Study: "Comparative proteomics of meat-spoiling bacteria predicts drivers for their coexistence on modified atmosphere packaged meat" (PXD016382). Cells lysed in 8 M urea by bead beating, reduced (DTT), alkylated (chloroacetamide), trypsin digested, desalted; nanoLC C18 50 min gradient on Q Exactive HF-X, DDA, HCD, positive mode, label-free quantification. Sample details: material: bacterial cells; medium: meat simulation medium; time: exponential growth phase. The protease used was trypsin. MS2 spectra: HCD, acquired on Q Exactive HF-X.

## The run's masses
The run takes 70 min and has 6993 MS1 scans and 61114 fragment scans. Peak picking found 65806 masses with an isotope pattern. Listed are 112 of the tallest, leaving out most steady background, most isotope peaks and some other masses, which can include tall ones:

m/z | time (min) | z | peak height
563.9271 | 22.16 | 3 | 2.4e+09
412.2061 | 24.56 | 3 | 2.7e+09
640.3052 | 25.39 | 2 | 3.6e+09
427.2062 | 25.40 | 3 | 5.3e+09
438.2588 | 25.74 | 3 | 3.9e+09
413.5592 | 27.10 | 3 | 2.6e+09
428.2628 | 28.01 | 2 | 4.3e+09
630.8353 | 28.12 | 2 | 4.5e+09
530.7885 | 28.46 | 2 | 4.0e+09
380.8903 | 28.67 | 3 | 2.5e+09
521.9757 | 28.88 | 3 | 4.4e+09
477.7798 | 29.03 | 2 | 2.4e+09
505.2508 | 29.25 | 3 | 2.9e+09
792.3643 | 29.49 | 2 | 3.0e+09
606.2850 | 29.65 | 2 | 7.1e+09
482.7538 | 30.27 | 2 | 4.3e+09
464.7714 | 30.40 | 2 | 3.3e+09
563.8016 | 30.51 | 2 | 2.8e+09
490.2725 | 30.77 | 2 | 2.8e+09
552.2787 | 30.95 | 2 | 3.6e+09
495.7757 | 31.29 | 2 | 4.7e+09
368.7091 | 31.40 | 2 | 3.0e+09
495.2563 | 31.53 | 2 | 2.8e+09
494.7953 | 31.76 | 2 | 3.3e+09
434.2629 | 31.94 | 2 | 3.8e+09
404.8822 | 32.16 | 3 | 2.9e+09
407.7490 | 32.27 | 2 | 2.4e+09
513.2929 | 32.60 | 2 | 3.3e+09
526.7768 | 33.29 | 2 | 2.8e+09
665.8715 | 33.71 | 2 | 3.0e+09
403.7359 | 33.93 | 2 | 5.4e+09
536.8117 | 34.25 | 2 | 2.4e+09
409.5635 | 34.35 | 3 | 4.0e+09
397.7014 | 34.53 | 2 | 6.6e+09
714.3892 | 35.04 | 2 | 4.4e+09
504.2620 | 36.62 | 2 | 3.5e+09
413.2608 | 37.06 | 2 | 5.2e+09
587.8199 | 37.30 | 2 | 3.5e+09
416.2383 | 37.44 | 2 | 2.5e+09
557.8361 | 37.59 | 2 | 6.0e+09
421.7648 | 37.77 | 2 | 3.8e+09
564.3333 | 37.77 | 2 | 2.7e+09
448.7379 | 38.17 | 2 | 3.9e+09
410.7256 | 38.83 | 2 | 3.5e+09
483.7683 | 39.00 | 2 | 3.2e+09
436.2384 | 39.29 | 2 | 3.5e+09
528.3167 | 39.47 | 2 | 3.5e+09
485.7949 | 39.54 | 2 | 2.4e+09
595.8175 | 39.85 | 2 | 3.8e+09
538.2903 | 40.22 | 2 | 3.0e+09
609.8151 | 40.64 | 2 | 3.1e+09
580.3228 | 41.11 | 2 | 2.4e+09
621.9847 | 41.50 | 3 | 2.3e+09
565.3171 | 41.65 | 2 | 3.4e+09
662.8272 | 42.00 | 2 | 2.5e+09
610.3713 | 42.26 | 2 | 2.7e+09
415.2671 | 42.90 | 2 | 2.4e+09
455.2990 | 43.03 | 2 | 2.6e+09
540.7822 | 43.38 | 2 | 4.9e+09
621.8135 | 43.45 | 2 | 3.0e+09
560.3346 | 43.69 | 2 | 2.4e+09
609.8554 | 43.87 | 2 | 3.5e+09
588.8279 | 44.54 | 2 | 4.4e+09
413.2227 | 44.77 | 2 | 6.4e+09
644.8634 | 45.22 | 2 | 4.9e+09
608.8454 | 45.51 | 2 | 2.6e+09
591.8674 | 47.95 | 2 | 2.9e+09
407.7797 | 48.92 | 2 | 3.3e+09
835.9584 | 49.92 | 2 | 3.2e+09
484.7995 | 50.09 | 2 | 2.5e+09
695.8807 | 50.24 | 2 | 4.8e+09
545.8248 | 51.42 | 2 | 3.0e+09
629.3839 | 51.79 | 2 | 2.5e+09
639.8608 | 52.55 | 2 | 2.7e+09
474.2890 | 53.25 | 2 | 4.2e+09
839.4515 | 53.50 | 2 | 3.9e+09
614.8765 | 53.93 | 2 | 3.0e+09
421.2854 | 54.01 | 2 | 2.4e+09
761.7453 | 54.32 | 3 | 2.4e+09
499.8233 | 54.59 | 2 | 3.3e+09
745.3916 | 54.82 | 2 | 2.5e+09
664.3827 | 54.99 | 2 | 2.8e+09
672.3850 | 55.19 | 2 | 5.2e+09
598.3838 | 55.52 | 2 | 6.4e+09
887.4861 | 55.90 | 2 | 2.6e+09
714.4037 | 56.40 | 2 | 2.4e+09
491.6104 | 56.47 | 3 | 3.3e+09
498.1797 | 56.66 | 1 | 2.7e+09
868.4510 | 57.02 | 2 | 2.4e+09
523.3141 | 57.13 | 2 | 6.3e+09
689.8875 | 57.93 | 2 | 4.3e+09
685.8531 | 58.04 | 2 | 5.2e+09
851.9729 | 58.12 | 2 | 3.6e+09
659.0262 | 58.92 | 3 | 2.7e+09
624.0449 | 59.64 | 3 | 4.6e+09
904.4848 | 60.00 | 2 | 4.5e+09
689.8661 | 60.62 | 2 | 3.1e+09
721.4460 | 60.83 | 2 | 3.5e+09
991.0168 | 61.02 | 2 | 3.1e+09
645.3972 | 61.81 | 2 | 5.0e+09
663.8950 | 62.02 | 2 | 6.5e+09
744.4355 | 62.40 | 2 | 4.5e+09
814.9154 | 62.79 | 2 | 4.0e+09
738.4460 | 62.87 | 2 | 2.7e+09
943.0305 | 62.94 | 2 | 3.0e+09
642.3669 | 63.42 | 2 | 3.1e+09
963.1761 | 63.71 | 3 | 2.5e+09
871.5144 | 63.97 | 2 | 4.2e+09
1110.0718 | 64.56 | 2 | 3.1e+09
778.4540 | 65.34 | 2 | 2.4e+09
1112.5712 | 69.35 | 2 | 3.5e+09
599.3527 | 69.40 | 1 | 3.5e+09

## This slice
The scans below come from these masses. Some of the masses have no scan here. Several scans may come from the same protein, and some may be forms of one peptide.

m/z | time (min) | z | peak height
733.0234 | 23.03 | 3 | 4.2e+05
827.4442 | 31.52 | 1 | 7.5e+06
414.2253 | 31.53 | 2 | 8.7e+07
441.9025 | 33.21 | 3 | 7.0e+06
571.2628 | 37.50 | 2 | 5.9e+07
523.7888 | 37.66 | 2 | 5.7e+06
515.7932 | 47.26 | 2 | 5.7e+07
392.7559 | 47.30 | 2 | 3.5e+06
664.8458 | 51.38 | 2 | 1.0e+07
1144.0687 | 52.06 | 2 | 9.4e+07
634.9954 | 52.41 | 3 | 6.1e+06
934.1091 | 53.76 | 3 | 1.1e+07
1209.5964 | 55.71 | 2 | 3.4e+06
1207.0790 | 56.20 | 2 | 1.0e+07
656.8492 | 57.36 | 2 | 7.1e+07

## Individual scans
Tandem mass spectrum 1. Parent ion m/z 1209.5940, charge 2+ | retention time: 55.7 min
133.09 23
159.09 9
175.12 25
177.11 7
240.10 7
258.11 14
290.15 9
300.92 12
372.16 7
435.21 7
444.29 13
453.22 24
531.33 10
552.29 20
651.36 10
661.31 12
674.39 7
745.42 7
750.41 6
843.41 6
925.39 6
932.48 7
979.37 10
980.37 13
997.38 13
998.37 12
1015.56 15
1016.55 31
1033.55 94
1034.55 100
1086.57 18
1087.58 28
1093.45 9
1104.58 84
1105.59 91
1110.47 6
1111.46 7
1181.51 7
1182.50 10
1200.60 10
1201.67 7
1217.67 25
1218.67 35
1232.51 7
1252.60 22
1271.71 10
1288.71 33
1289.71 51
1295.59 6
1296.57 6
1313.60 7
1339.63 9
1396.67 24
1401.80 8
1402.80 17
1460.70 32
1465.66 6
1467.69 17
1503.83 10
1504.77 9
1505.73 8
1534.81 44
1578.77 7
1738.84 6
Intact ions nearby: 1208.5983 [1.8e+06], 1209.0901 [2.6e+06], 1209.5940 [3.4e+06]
Labelled peaks: 444.29 (y4) | 531.33 (y5) | 661.31 (b6-H2O) | 932.48 (b9-H2O) | 1252.60 (y11) | 1339.63 (y12) | 1396.67 (y13) | 1467.69 (y14) | 1738.84 (y17)
Peptide: MAFETVASLAGSPDSYQMSPTVK with an M+1 precursor
Posterior probability: 0.90

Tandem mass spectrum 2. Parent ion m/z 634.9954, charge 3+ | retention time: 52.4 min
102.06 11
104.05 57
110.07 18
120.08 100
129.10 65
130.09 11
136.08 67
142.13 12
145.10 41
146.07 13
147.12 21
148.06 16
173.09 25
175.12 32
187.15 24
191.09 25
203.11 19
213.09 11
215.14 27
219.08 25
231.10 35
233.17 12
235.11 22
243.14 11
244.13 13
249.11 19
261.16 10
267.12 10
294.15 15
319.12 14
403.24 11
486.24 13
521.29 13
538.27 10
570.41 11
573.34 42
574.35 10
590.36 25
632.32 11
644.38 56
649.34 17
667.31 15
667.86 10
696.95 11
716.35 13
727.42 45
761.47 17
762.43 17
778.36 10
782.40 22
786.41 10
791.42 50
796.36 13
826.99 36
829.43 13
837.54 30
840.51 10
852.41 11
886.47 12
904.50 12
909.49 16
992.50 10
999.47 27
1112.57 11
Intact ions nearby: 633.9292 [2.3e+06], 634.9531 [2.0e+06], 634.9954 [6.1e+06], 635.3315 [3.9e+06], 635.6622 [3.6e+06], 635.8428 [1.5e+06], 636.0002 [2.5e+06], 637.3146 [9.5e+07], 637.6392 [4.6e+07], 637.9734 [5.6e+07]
Labelled peaks: 102.06 (imm(E)) | 104.05 (imm(M)) | 120.08 (imm(F)) | 136.08 (imm(Y)) | 175.12 (y1) | 191.09 (a2) | 219.08 (b2) | 403.24 (y3) | 538.27 (internal YNFI) | 573.34 (y5) | 644.38 (y6) | 727.42 (y7-CH4SO) | 786.41 (y13²⁺) | 791.42 (y7) | 852.41 (b7) | 886.47 (y15²⁺) | 904.50 (y8) | 999.47 (b8)
Peptide: MSIDKYNFIM[+15.9949]AGLVER
Posterior probability: 0.99

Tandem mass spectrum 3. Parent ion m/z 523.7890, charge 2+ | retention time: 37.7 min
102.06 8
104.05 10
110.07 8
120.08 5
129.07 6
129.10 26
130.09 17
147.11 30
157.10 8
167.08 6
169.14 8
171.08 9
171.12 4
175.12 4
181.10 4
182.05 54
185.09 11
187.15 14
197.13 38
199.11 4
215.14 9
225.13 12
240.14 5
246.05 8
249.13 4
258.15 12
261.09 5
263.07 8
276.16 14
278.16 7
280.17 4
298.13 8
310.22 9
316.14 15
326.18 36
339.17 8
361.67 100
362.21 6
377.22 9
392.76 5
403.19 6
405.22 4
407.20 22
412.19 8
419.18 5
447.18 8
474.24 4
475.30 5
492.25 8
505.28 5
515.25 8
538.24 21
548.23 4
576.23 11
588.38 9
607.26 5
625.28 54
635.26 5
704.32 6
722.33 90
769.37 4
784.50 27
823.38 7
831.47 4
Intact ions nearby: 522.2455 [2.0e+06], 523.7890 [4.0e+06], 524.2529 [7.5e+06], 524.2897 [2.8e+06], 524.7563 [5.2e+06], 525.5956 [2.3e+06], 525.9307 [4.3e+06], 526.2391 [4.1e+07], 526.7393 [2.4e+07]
Labelled peaks: 104.05 (imm(M)) | 129.10 (y1-H2O) | 130.09 (y1-NH3) | 147.11 (y1) | 263.07 (b2) | 362.21 (y3) | 392.76 (y7²⁺) | 475.30 (y4) | 588.38 (y5) | 784.50 (y7)
Peptide: DM[+15.9949]PVLLTNK
Posterior probability: 0.90

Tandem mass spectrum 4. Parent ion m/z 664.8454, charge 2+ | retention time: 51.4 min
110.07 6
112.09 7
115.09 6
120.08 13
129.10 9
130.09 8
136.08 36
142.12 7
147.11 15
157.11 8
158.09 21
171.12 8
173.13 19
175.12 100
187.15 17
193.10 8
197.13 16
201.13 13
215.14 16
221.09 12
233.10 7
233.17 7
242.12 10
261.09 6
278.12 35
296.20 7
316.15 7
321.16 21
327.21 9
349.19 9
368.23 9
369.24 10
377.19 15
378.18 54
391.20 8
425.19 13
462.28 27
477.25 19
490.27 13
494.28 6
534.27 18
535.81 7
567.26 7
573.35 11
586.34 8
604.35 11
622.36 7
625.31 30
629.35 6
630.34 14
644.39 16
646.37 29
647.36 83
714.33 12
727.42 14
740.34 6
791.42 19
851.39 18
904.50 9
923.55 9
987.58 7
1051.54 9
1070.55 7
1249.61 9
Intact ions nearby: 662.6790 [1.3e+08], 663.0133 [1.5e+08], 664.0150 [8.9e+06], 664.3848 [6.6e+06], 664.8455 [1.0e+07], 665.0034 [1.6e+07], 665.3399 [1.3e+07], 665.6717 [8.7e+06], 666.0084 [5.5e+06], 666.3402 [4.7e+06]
Against scan 2, this peptide measures about 574.29 Da lighter. The peaks in common include that scan's y1, y5, y6, y7 and y8. Shifted by that mass: that scan's b7 to 278.12 (b2 here), b8 to 425.19 (b3 here).
Labelled peaks: 112.09 (imm(R-NH3)) | 120.08 (imm(F)) | 136.08 (imm(Y)) | 157.11 (y1-H2O) | 158.09 (y1-NH3) | 175.12 (y1) | 261.09 (b2-NH3) | 278.12 (b2) | 425.19 (b3) | 573.35 (y5) | 644.39 (y6) | 727.42 (y7-CH4SO) | 791.42 (y7) | 904.50 (y8) | 987.58 (y9-CH4SO)
Peptide: YNFIM[+15.9949]AGLVER
Posterior probability: 0.99

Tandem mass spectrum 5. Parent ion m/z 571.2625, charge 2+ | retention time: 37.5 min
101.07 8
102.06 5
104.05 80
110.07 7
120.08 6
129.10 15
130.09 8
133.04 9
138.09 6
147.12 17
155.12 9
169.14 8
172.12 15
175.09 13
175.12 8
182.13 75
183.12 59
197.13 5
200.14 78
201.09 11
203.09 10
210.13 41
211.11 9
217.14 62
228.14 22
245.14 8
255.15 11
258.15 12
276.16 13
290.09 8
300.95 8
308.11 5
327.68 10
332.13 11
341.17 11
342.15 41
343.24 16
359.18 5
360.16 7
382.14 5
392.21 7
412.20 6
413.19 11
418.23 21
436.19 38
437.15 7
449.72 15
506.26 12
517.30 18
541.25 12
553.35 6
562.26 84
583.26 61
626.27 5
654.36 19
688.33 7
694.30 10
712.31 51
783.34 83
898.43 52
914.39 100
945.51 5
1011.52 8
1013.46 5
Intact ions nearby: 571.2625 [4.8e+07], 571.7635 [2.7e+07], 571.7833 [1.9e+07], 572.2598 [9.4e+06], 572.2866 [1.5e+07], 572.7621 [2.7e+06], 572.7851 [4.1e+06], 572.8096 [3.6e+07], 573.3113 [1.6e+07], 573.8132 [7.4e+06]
Labelled peaks: 101.07 (a1) | 102.06 (imm(E)) | 104.05 (imm(M)) | 120.08 (imm(F)) | 129.10 (y1-H2O) | 130.09 (y1-NH3) | 133.04 (imm(C(cam))) | 147.12 (y1) | 175.09 (internal MA-CO) | 200.14 (a2) | 201.09 (internal AE) | 203.09 (internal MA) | 210.13 (b2-H2O) | 211.11 (b2-NH3) | 228.14 (b2) | 258.15 (y2-H2O) | 276.16 (y2) | 290.09 (internal C[+57.0215]E) | 308.11 (internal FC[+57.0215]) | 332.13 (internal MAE) | 341.17 (b3-H2O) | 342.15 (b3-NH3) | 359.18 (b3) | 412.20 (b4-H2O) | 413.19 (b4-NH3) | 436.19 (y3) | 541.25 (b5-H2O) | 562.26 (precursor-H2O²⁺) | 583.26 (y4) | 688.33 (b6-H2O) | 694.30 (y5-H2O) | 712.31 (y5) | 783.34 (y6) | 914.39 (y7) | 1013.46 (y8)
Peptide: QVMAEFC[+57.0215]EK
Posterior probability: 0.99
Further peaks fit a co-eluting peptide: MIDEHVGWR, charge 2, m/z 571.78; its peaks: 175.12 (y1) | 245.14 (b2) | 360.16 (b3) | 418.23 (y3) | 517.30 (y4) | 626.27 (b5) | 654.36 (y5) | 898.43 (y7) | 1011.52 (y8)

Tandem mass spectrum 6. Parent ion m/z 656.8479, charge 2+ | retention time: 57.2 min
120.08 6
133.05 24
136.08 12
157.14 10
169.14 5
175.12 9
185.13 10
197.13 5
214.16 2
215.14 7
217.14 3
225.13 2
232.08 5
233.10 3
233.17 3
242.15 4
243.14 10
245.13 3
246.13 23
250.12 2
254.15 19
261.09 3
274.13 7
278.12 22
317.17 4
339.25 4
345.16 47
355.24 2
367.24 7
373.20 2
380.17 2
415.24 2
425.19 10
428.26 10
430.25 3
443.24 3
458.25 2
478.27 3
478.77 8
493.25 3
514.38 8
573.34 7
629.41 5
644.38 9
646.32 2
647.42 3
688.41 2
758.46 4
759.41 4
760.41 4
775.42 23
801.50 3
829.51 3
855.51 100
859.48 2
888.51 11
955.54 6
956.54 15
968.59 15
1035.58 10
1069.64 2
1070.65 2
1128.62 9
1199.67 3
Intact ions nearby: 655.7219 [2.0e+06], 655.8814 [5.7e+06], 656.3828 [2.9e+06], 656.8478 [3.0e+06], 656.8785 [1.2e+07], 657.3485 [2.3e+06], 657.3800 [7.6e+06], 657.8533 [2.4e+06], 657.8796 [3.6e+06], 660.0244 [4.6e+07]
Relative to scan 4, this peptide measures about 16.00 Da lighter. Recurring here: that scan's b2, b3, y1, y5 and y6. Shifted by that mass: that scan's y7 to 775.42, y8 to 888.51.
Labelled peaks: 120.08 (imm(F)) | 136.08 (imm(Y)) | 175.12 (y1) | 242.15 (internal AGL) | 250.12 (a2) | 261.09 (b2-NH3) | 278.12 (b2) | 425.19 (b3) | 573.34 (y5) | 644.38 (y6) | 775.42 (y7) | 888.51 (y8) | 1035.58 (y9)
Peptide: YNFIMAGLVER
Posterior probability: 0.99

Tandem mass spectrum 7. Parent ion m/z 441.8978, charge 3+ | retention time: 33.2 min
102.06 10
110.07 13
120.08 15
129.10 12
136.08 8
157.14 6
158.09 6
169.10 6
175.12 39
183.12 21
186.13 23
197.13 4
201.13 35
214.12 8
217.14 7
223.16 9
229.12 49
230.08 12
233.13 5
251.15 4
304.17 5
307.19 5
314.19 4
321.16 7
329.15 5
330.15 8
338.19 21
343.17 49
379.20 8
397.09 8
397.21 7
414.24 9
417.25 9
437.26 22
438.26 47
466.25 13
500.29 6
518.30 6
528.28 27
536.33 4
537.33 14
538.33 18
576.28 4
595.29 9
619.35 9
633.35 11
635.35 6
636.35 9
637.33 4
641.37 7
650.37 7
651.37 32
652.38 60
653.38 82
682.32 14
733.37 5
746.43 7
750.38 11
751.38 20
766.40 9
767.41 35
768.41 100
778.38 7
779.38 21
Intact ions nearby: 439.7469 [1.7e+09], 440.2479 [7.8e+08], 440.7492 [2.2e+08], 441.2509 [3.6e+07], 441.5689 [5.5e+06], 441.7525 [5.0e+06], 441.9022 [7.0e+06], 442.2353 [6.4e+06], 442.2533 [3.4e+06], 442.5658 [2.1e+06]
Labelled peaks: 102.06 (imm(E)) | 120.08 (imm(F)) | 158.09 (y1-NH3) | 169.10 (b2-NH3) | 175.12 (y1) | 186.13 (b2) | 304.17 (y2) | 417.25 (y3) | 500.29 (y4-H2O) | 518.30 (y4) | 576.28 (b5) | 619.35 (y5)
Peptide: KGDQFETTIER
Posterior probability: 0.90
Further peaks fit a co-eluting peptide: LREEISEQYR, charge 3, m/z 441.57; its peaks: 338.19 (y2) | 466.25 (y3) | 528.28 (b4) | 595.29 (y4) | 641.37 (b5) | 682.32 (y5)

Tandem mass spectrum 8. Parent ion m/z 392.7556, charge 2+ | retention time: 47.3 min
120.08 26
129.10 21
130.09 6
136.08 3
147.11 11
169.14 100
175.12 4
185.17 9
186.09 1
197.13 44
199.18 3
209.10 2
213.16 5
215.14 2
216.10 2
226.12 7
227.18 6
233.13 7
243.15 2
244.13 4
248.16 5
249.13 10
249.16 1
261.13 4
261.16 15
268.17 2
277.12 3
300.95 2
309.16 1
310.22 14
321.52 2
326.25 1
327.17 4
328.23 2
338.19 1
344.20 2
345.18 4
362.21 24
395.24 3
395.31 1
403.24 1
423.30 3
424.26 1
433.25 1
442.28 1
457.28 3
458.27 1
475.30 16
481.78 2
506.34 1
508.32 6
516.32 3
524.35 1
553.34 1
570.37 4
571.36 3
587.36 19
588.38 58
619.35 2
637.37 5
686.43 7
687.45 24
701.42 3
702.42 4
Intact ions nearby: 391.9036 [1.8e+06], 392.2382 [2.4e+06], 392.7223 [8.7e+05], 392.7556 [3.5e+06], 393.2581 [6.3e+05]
Labelled peaks: 129.10 (y1-H2O) | 130.09 (y1-NH3) | 147.11 (y1) | 169.14 (a2) | 185.17 (internal VL-CO) | 197.13 (b2) | 199.18 (internal LL-CO) | 213.16 (internal VL) | 215.14 (internal LT) | 216.10 (internal TN) | 227.18 (internal LL) | 243.15 (y2-H2O) | 244.13 (y2-NH3) | 261.16 (y2) | 310.22 (b3) | 326.25 (internal VLL) | 328.23 (internal LLT) | 344.20 (y3-H2O) | 345.18 (y3-NH3) | 362.21 (y3) | 395.31 (a4) | 423.30 (b4) | 442.28 (internal LLTN) | 457.28 (y4-H2O) | 475.30 (y4) | 506.34 (b5-H2O) | 524.35 (b5) | 570.37 (y5-H2O) | 571.36 (y5-NH3) | 588.38 (y5) | 687.45 (y6)
Peptide: PVLLTNK
Posterior probability: 0.50
Other candidates: PVIITNK, 0.50

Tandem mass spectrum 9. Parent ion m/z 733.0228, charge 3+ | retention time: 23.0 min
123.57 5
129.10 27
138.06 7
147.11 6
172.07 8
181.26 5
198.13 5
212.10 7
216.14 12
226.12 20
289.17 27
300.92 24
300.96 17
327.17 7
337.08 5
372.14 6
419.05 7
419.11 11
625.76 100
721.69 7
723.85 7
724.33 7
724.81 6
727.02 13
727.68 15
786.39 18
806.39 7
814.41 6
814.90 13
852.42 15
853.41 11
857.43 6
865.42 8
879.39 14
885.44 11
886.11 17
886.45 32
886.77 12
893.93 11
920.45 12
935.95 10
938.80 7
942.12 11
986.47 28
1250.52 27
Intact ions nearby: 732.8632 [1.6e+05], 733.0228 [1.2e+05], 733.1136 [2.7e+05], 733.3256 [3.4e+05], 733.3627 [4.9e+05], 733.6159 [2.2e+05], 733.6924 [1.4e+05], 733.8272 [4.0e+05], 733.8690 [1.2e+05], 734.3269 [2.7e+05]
Labelled peaks: no assignments
Peptide: unidentified

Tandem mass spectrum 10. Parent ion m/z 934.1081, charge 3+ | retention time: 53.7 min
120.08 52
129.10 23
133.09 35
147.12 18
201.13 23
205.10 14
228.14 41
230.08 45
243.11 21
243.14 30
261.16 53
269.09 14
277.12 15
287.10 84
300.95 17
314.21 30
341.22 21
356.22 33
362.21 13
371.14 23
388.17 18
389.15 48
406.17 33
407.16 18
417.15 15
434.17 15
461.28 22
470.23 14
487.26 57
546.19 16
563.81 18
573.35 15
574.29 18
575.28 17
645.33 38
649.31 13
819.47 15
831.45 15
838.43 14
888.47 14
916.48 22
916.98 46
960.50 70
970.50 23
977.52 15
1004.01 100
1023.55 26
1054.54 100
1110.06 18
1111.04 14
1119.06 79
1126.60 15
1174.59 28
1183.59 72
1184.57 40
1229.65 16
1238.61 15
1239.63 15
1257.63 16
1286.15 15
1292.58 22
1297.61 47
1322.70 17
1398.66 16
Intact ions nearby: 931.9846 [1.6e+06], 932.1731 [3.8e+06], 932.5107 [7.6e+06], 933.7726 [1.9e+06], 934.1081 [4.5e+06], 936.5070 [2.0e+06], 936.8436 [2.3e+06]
Labelled peaks: 120.08 (imm(F)) | 129.10 (y1-H2O) | 147.12 (y1) | 205.10 (internal GF) | 230.08 (b2) | 261.16 (y2) | 269.09 (b3-H2O) | 277.12 (internal FE) | 287.10 (b3) | 406.17 (a4) | 417.15 (b4-NH3) | 434.17 (b4) | 470.23 (y4-NH3) | 487.26 (y4) | 546.19 (b5-NH3) | 563.81 (y10²⁺) | 574.29 (y5) | 645.33 (y6) | 831.45 (y14²⁺) | 888.47 (y15²⁺) | 916.98 (y16²⁺) | 960.50 (y17²⁺) | 970.50 (y9) | 1004.01 (y18²⁺) | 1054.54 (y19²⁺) | 1110.06 (y20-H2O²⁺) | 1119.06 (y20²⁺) | 1126.60 (y10) | 1174.59 (y21-H2O²⁺) | 1183.59 (y21²⁺)
Peptide: DNGFEETSSGNFQFIRPLDASPENK with an M+1 precursor
Posterior probability: 0.90

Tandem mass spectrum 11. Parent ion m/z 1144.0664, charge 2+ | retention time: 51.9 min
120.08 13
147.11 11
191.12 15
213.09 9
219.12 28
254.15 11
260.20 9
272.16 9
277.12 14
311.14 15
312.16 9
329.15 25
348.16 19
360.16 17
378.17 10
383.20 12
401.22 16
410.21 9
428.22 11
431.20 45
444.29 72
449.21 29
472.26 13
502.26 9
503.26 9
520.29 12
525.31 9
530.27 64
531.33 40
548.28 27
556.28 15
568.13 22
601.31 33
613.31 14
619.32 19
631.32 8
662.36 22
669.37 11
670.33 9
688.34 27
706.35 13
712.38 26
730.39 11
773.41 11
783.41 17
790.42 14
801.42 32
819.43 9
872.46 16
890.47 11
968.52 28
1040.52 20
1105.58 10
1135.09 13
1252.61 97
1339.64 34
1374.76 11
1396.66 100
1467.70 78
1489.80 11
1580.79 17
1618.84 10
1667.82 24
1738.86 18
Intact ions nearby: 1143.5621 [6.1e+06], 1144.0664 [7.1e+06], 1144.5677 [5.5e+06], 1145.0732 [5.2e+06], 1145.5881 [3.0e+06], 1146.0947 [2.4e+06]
Labelled peaks: 120.08 (imm(F)) | 147.11 (y1) | 191.12 (a2) | 213.09 (internal PD) | 219.12 (b2) | 254.15 (internal TVA-H2O) | 272.16 (internal TVA) | 277.12 (internal FE) | 348.16 (b3) | 360.16 (internal FET-H2O) | 378.17 (internal FET) | 431.20 (b4-H2O) | 444.29 (y4) | 449.21 (b4) | 520.29 (a5) | 530.27 (b5-H2O) | 548.28 (b5) | 601.31 (b6-H2O) | 619.32 (b6) | 662.36 (y6) | 688.34 (b7-H2O) | 706.35 (b7) | 790.42 (y7) | 801.42 (b8-H2O) | 819.43 (b8) | 872.46 (b9-H2O) | 890.47 (b9) | 1040.52 (y9) | 1252.61 (y11) | 1339.64 (y12) | 1396.66 (y13) | 1467.70 (y14) | 1580.79 (y15) | 1667.82 (y16) | 1738.86 (y17)
Peptide: AFETVASLAGSPDSYQMSPTVK with an M+1 precursor
Posterior probability: 0.99

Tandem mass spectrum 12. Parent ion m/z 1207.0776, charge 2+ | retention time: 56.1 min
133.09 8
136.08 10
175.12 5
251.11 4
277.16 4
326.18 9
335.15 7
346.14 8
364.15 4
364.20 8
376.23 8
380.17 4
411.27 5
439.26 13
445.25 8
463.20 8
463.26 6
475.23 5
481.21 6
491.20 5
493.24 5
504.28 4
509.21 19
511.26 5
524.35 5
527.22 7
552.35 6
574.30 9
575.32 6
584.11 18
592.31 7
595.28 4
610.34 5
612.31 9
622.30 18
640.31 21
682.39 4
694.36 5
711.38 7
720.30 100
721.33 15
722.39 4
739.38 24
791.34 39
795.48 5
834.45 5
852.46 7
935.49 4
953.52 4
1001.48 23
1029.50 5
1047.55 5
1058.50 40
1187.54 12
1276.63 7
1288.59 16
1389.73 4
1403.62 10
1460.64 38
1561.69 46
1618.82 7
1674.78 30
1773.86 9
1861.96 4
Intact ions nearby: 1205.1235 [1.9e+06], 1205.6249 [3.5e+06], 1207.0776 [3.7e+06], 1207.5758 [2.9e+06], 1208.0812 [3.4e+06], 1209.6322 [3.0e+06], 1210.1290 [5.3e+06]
Labelled peaks: 136.08 (imm(Y)) | 175.12 (y1) | 251.11 (internal SY) | 277.16 (internal YL) | 335.15 (y2) | 346.14 (b3-H2O) | 364.15 (b3) | 376.23 (internal YLV) | 463.26 (internal SYLV) | 509.21 (b4-H2O) | 511.26 (internal FSYL) | 527.22 (b4) | 612.31 (a5) | 622.30 (b5-H2O) | 640.31 (b5) | 711.38 (a6) | 720.30 (y6) | 739.38 (b6) | 791.34 (y7) | 834.45 (b7-H2O) | 852.46 (b7) | 953.52 (b8) | 1001.48 (y9) | 1058.50 (y10) | 1187.54 (y11) | 1288.59 (y12) | 1403.62 (y13) | 1460.64 (y14) | 1561.69 (y15) | 1674.78 (y16) | 1773.86 (y17)
Peptide: EFSYLVITGDTEGPIAPC[+57.0215]GAC[+57.0215]R
Posterior probability: 0.99

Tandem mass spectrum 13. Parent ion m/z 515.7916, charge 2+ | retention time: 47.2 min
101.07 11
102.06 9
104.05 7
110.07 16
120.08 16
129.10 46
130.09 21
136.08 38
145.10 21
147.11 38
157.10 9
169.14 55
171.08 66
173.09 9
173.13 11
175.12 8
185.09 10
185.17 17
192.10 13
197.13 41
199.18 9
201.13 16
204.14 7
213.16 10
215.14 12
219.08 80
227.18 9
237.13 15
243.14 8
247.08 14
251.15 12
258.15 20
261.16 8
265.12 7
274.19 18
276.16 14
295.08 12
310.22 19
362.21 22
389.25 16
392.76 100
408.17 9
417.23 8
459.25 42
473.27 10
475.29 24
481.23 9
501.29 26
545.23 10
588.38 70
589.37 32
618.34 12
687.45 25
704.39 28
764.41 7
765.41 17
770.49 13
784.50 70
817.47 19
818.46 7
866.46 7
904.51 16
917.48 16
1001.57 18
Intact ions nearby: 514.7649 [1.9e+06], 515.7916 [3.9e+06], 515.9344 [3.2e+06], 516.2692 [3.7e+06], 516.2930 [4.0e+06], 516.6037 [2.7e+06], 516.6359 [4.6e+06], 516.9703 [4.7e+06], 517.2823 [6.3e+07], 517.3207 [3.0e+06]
Compared with scan 3, the neutral mass is about 15.99 Da lighter. The peaks in common include scan 3's y1, y3, y4, y5, y7 and y7²⁺. Moved by the same mass: that scan's b2 to 247.08.
Labelled peaks: 104.05 (imm(M)) | 129.10 (y1-H2O) | 130.09 (y1-NH3) | 147.11 (y1) | 219.08 (a2) | 247.08 (b2) | 261.16 (y2) | 310.22 (internal PVL) | 362.21 (y3) | 392.76 (y7²⁺) | 475.29 (y4) | 588.38 (y5) | 687.45 (y6) | 784.50 (y7) | 866.46 (b8-H2O)
Peptide: DMPVLLTNK
Posterior probability: 0.99
Further peaks fit a co-eluting peptide: M[+15.9949]M[+15.9949]LHPSIDSLLEK, charge 3, m/z 515.93; its peaks: 276.16 (y2) | 295.08 (b2) | 389.25 (y3) | 408.17 (b3) | 545.23 (b4) | 704.39 (y6) | 904.51 (y8) | 1001.57 (y9)

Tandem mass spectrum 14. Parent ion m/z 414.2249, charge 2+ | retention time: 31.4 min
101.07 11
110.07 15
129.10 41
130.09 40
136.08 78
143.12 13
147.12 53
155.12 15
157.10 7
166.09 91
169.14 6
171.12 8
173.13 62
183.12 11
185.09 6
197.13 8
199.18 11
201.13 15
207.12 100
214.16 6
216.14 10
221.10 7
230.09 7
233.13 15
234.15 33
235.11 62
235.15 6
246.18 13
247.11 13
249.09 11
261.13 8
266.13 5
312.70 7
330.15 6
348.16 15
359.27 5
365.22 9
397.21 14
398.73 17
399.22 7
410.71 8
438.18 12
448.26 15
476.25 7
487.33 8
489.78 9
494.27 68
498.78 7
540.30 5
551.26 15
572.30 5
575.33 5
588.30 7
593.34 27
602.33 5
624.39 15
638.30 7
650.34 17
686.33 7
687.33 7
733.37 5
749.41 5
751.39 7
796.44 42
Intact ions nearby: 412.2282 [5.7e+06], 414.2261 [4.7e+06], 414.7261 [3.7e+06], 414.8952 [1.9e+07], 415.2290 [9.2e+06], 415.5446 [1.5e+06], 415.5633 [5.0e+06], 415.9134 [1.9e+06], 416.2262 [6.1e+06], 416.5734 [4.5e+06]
Labelled peaks: 129.10 (y1-H2O) | 130.09 (y1-NH3) | 136.08 (imm(Y)) | 147.12 (y1) | 169.14 (internal VP-CO) | 197.13 (internal VP) | 207.12 (a2) | 216.14 (y2-H2O) | 233.13 (internal PY-CO) | 234.15 (y2) | 235.11 (b2) | 261.13 (internal PY) | 397.21 (y3) | 476.25 (y4-H2O) | 494.27 (y4) | 575.33 (y5-H2O) | 593.34 (y5)
Peptide: AYVPYSK
Posterior probability: 0.99
Further peaks fit a co-eluting peptide: VM[+15.9949]TVGDHQLVK, charge 3, m/z 414.89; its peaks: 246.18 (y2) | 247.11 (b2) | 348.16 (b3) | 359.27 (y3) | 487.33 (y4) | 624.39 (y5) | 796.44 (y7)

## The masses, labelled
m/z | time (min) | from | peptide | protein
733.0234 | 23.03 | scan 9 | not assigned | -
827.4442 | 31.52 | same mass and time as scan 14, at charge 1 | AYVPYSK | Cytidine deaminase (A0A5F0MD99)
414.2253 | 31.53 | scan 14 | AYVPYSK | Cytidine deaminase (A0A5F0MD99)
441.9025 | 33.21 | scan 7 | KGDQFETTIER | Cytidine deaminase (A0A5F0MD99)
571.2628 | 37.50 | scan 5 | QVMAEFC[+57.0215]EK | Cytidine deaminase (A0A5F0MD99)
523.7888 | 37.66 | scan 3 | DM[+15.9949]PVLLTNK | Cytidine deaminase (A0A5F0MD99)
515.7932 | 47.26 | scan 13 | DMPVLLTNK | Cytidine deaminase (A0A5F0MD99)
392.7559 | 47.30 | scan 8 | PVLLTNK (I or L uncertain) | Cytidine deaminase (A0A5F0MD99)
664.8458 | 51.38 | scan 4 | YNFIM[+15.9949]AGLVER | Cysteine desulfurase (A0A2R8A114)
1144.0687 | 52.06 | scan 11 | AFETVASLAGSPDSYQMSPTVK with an M+1 precursor | Cysteine desulfurase (A0A2R8A114)
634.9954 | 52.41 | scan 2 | MSIDKYNFIM[+15.9949]AGLVER | Cysteine desulfurase (A0A2R8A114)
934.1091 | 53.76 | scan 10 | DNGFEETSSGNFQFIRPLDASPENK with an M+1 precursor | Cysteine desulfurase (A0A2R8A114)
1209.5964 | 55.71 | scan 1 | MAFETVASLAGSPDSYQMSPTVK with an M+1 precursor | Cysteine desulfurase (A0A2R8A114)
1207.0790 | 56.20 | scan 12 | EFSYLVITGDTEGPIAPC[+57.0215]GAC[+57.0215]R | Cytidine deaminase (A0A5F0MD99)
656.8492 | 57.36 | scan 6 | YNFIMAGLVER | Cysteine desulfurase (A0A2R8A114)

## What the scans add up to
- Scans 1, 2, 4, 6, 10 and 11: 5 peptides of Cysteine desulfurase (CKN69_11450, A0A2R8A114). These scans cover residues 1-23, 29-53 and 92-107 of its 114 residues.
- Scans 3, 5, 7, 8, 12, 13 and 14: 6 peptides of Cytidine deaminase (CKN69_09740, A0A5F0MD99). These scans cover residues 5-11 and 57-107 of its 119 residues.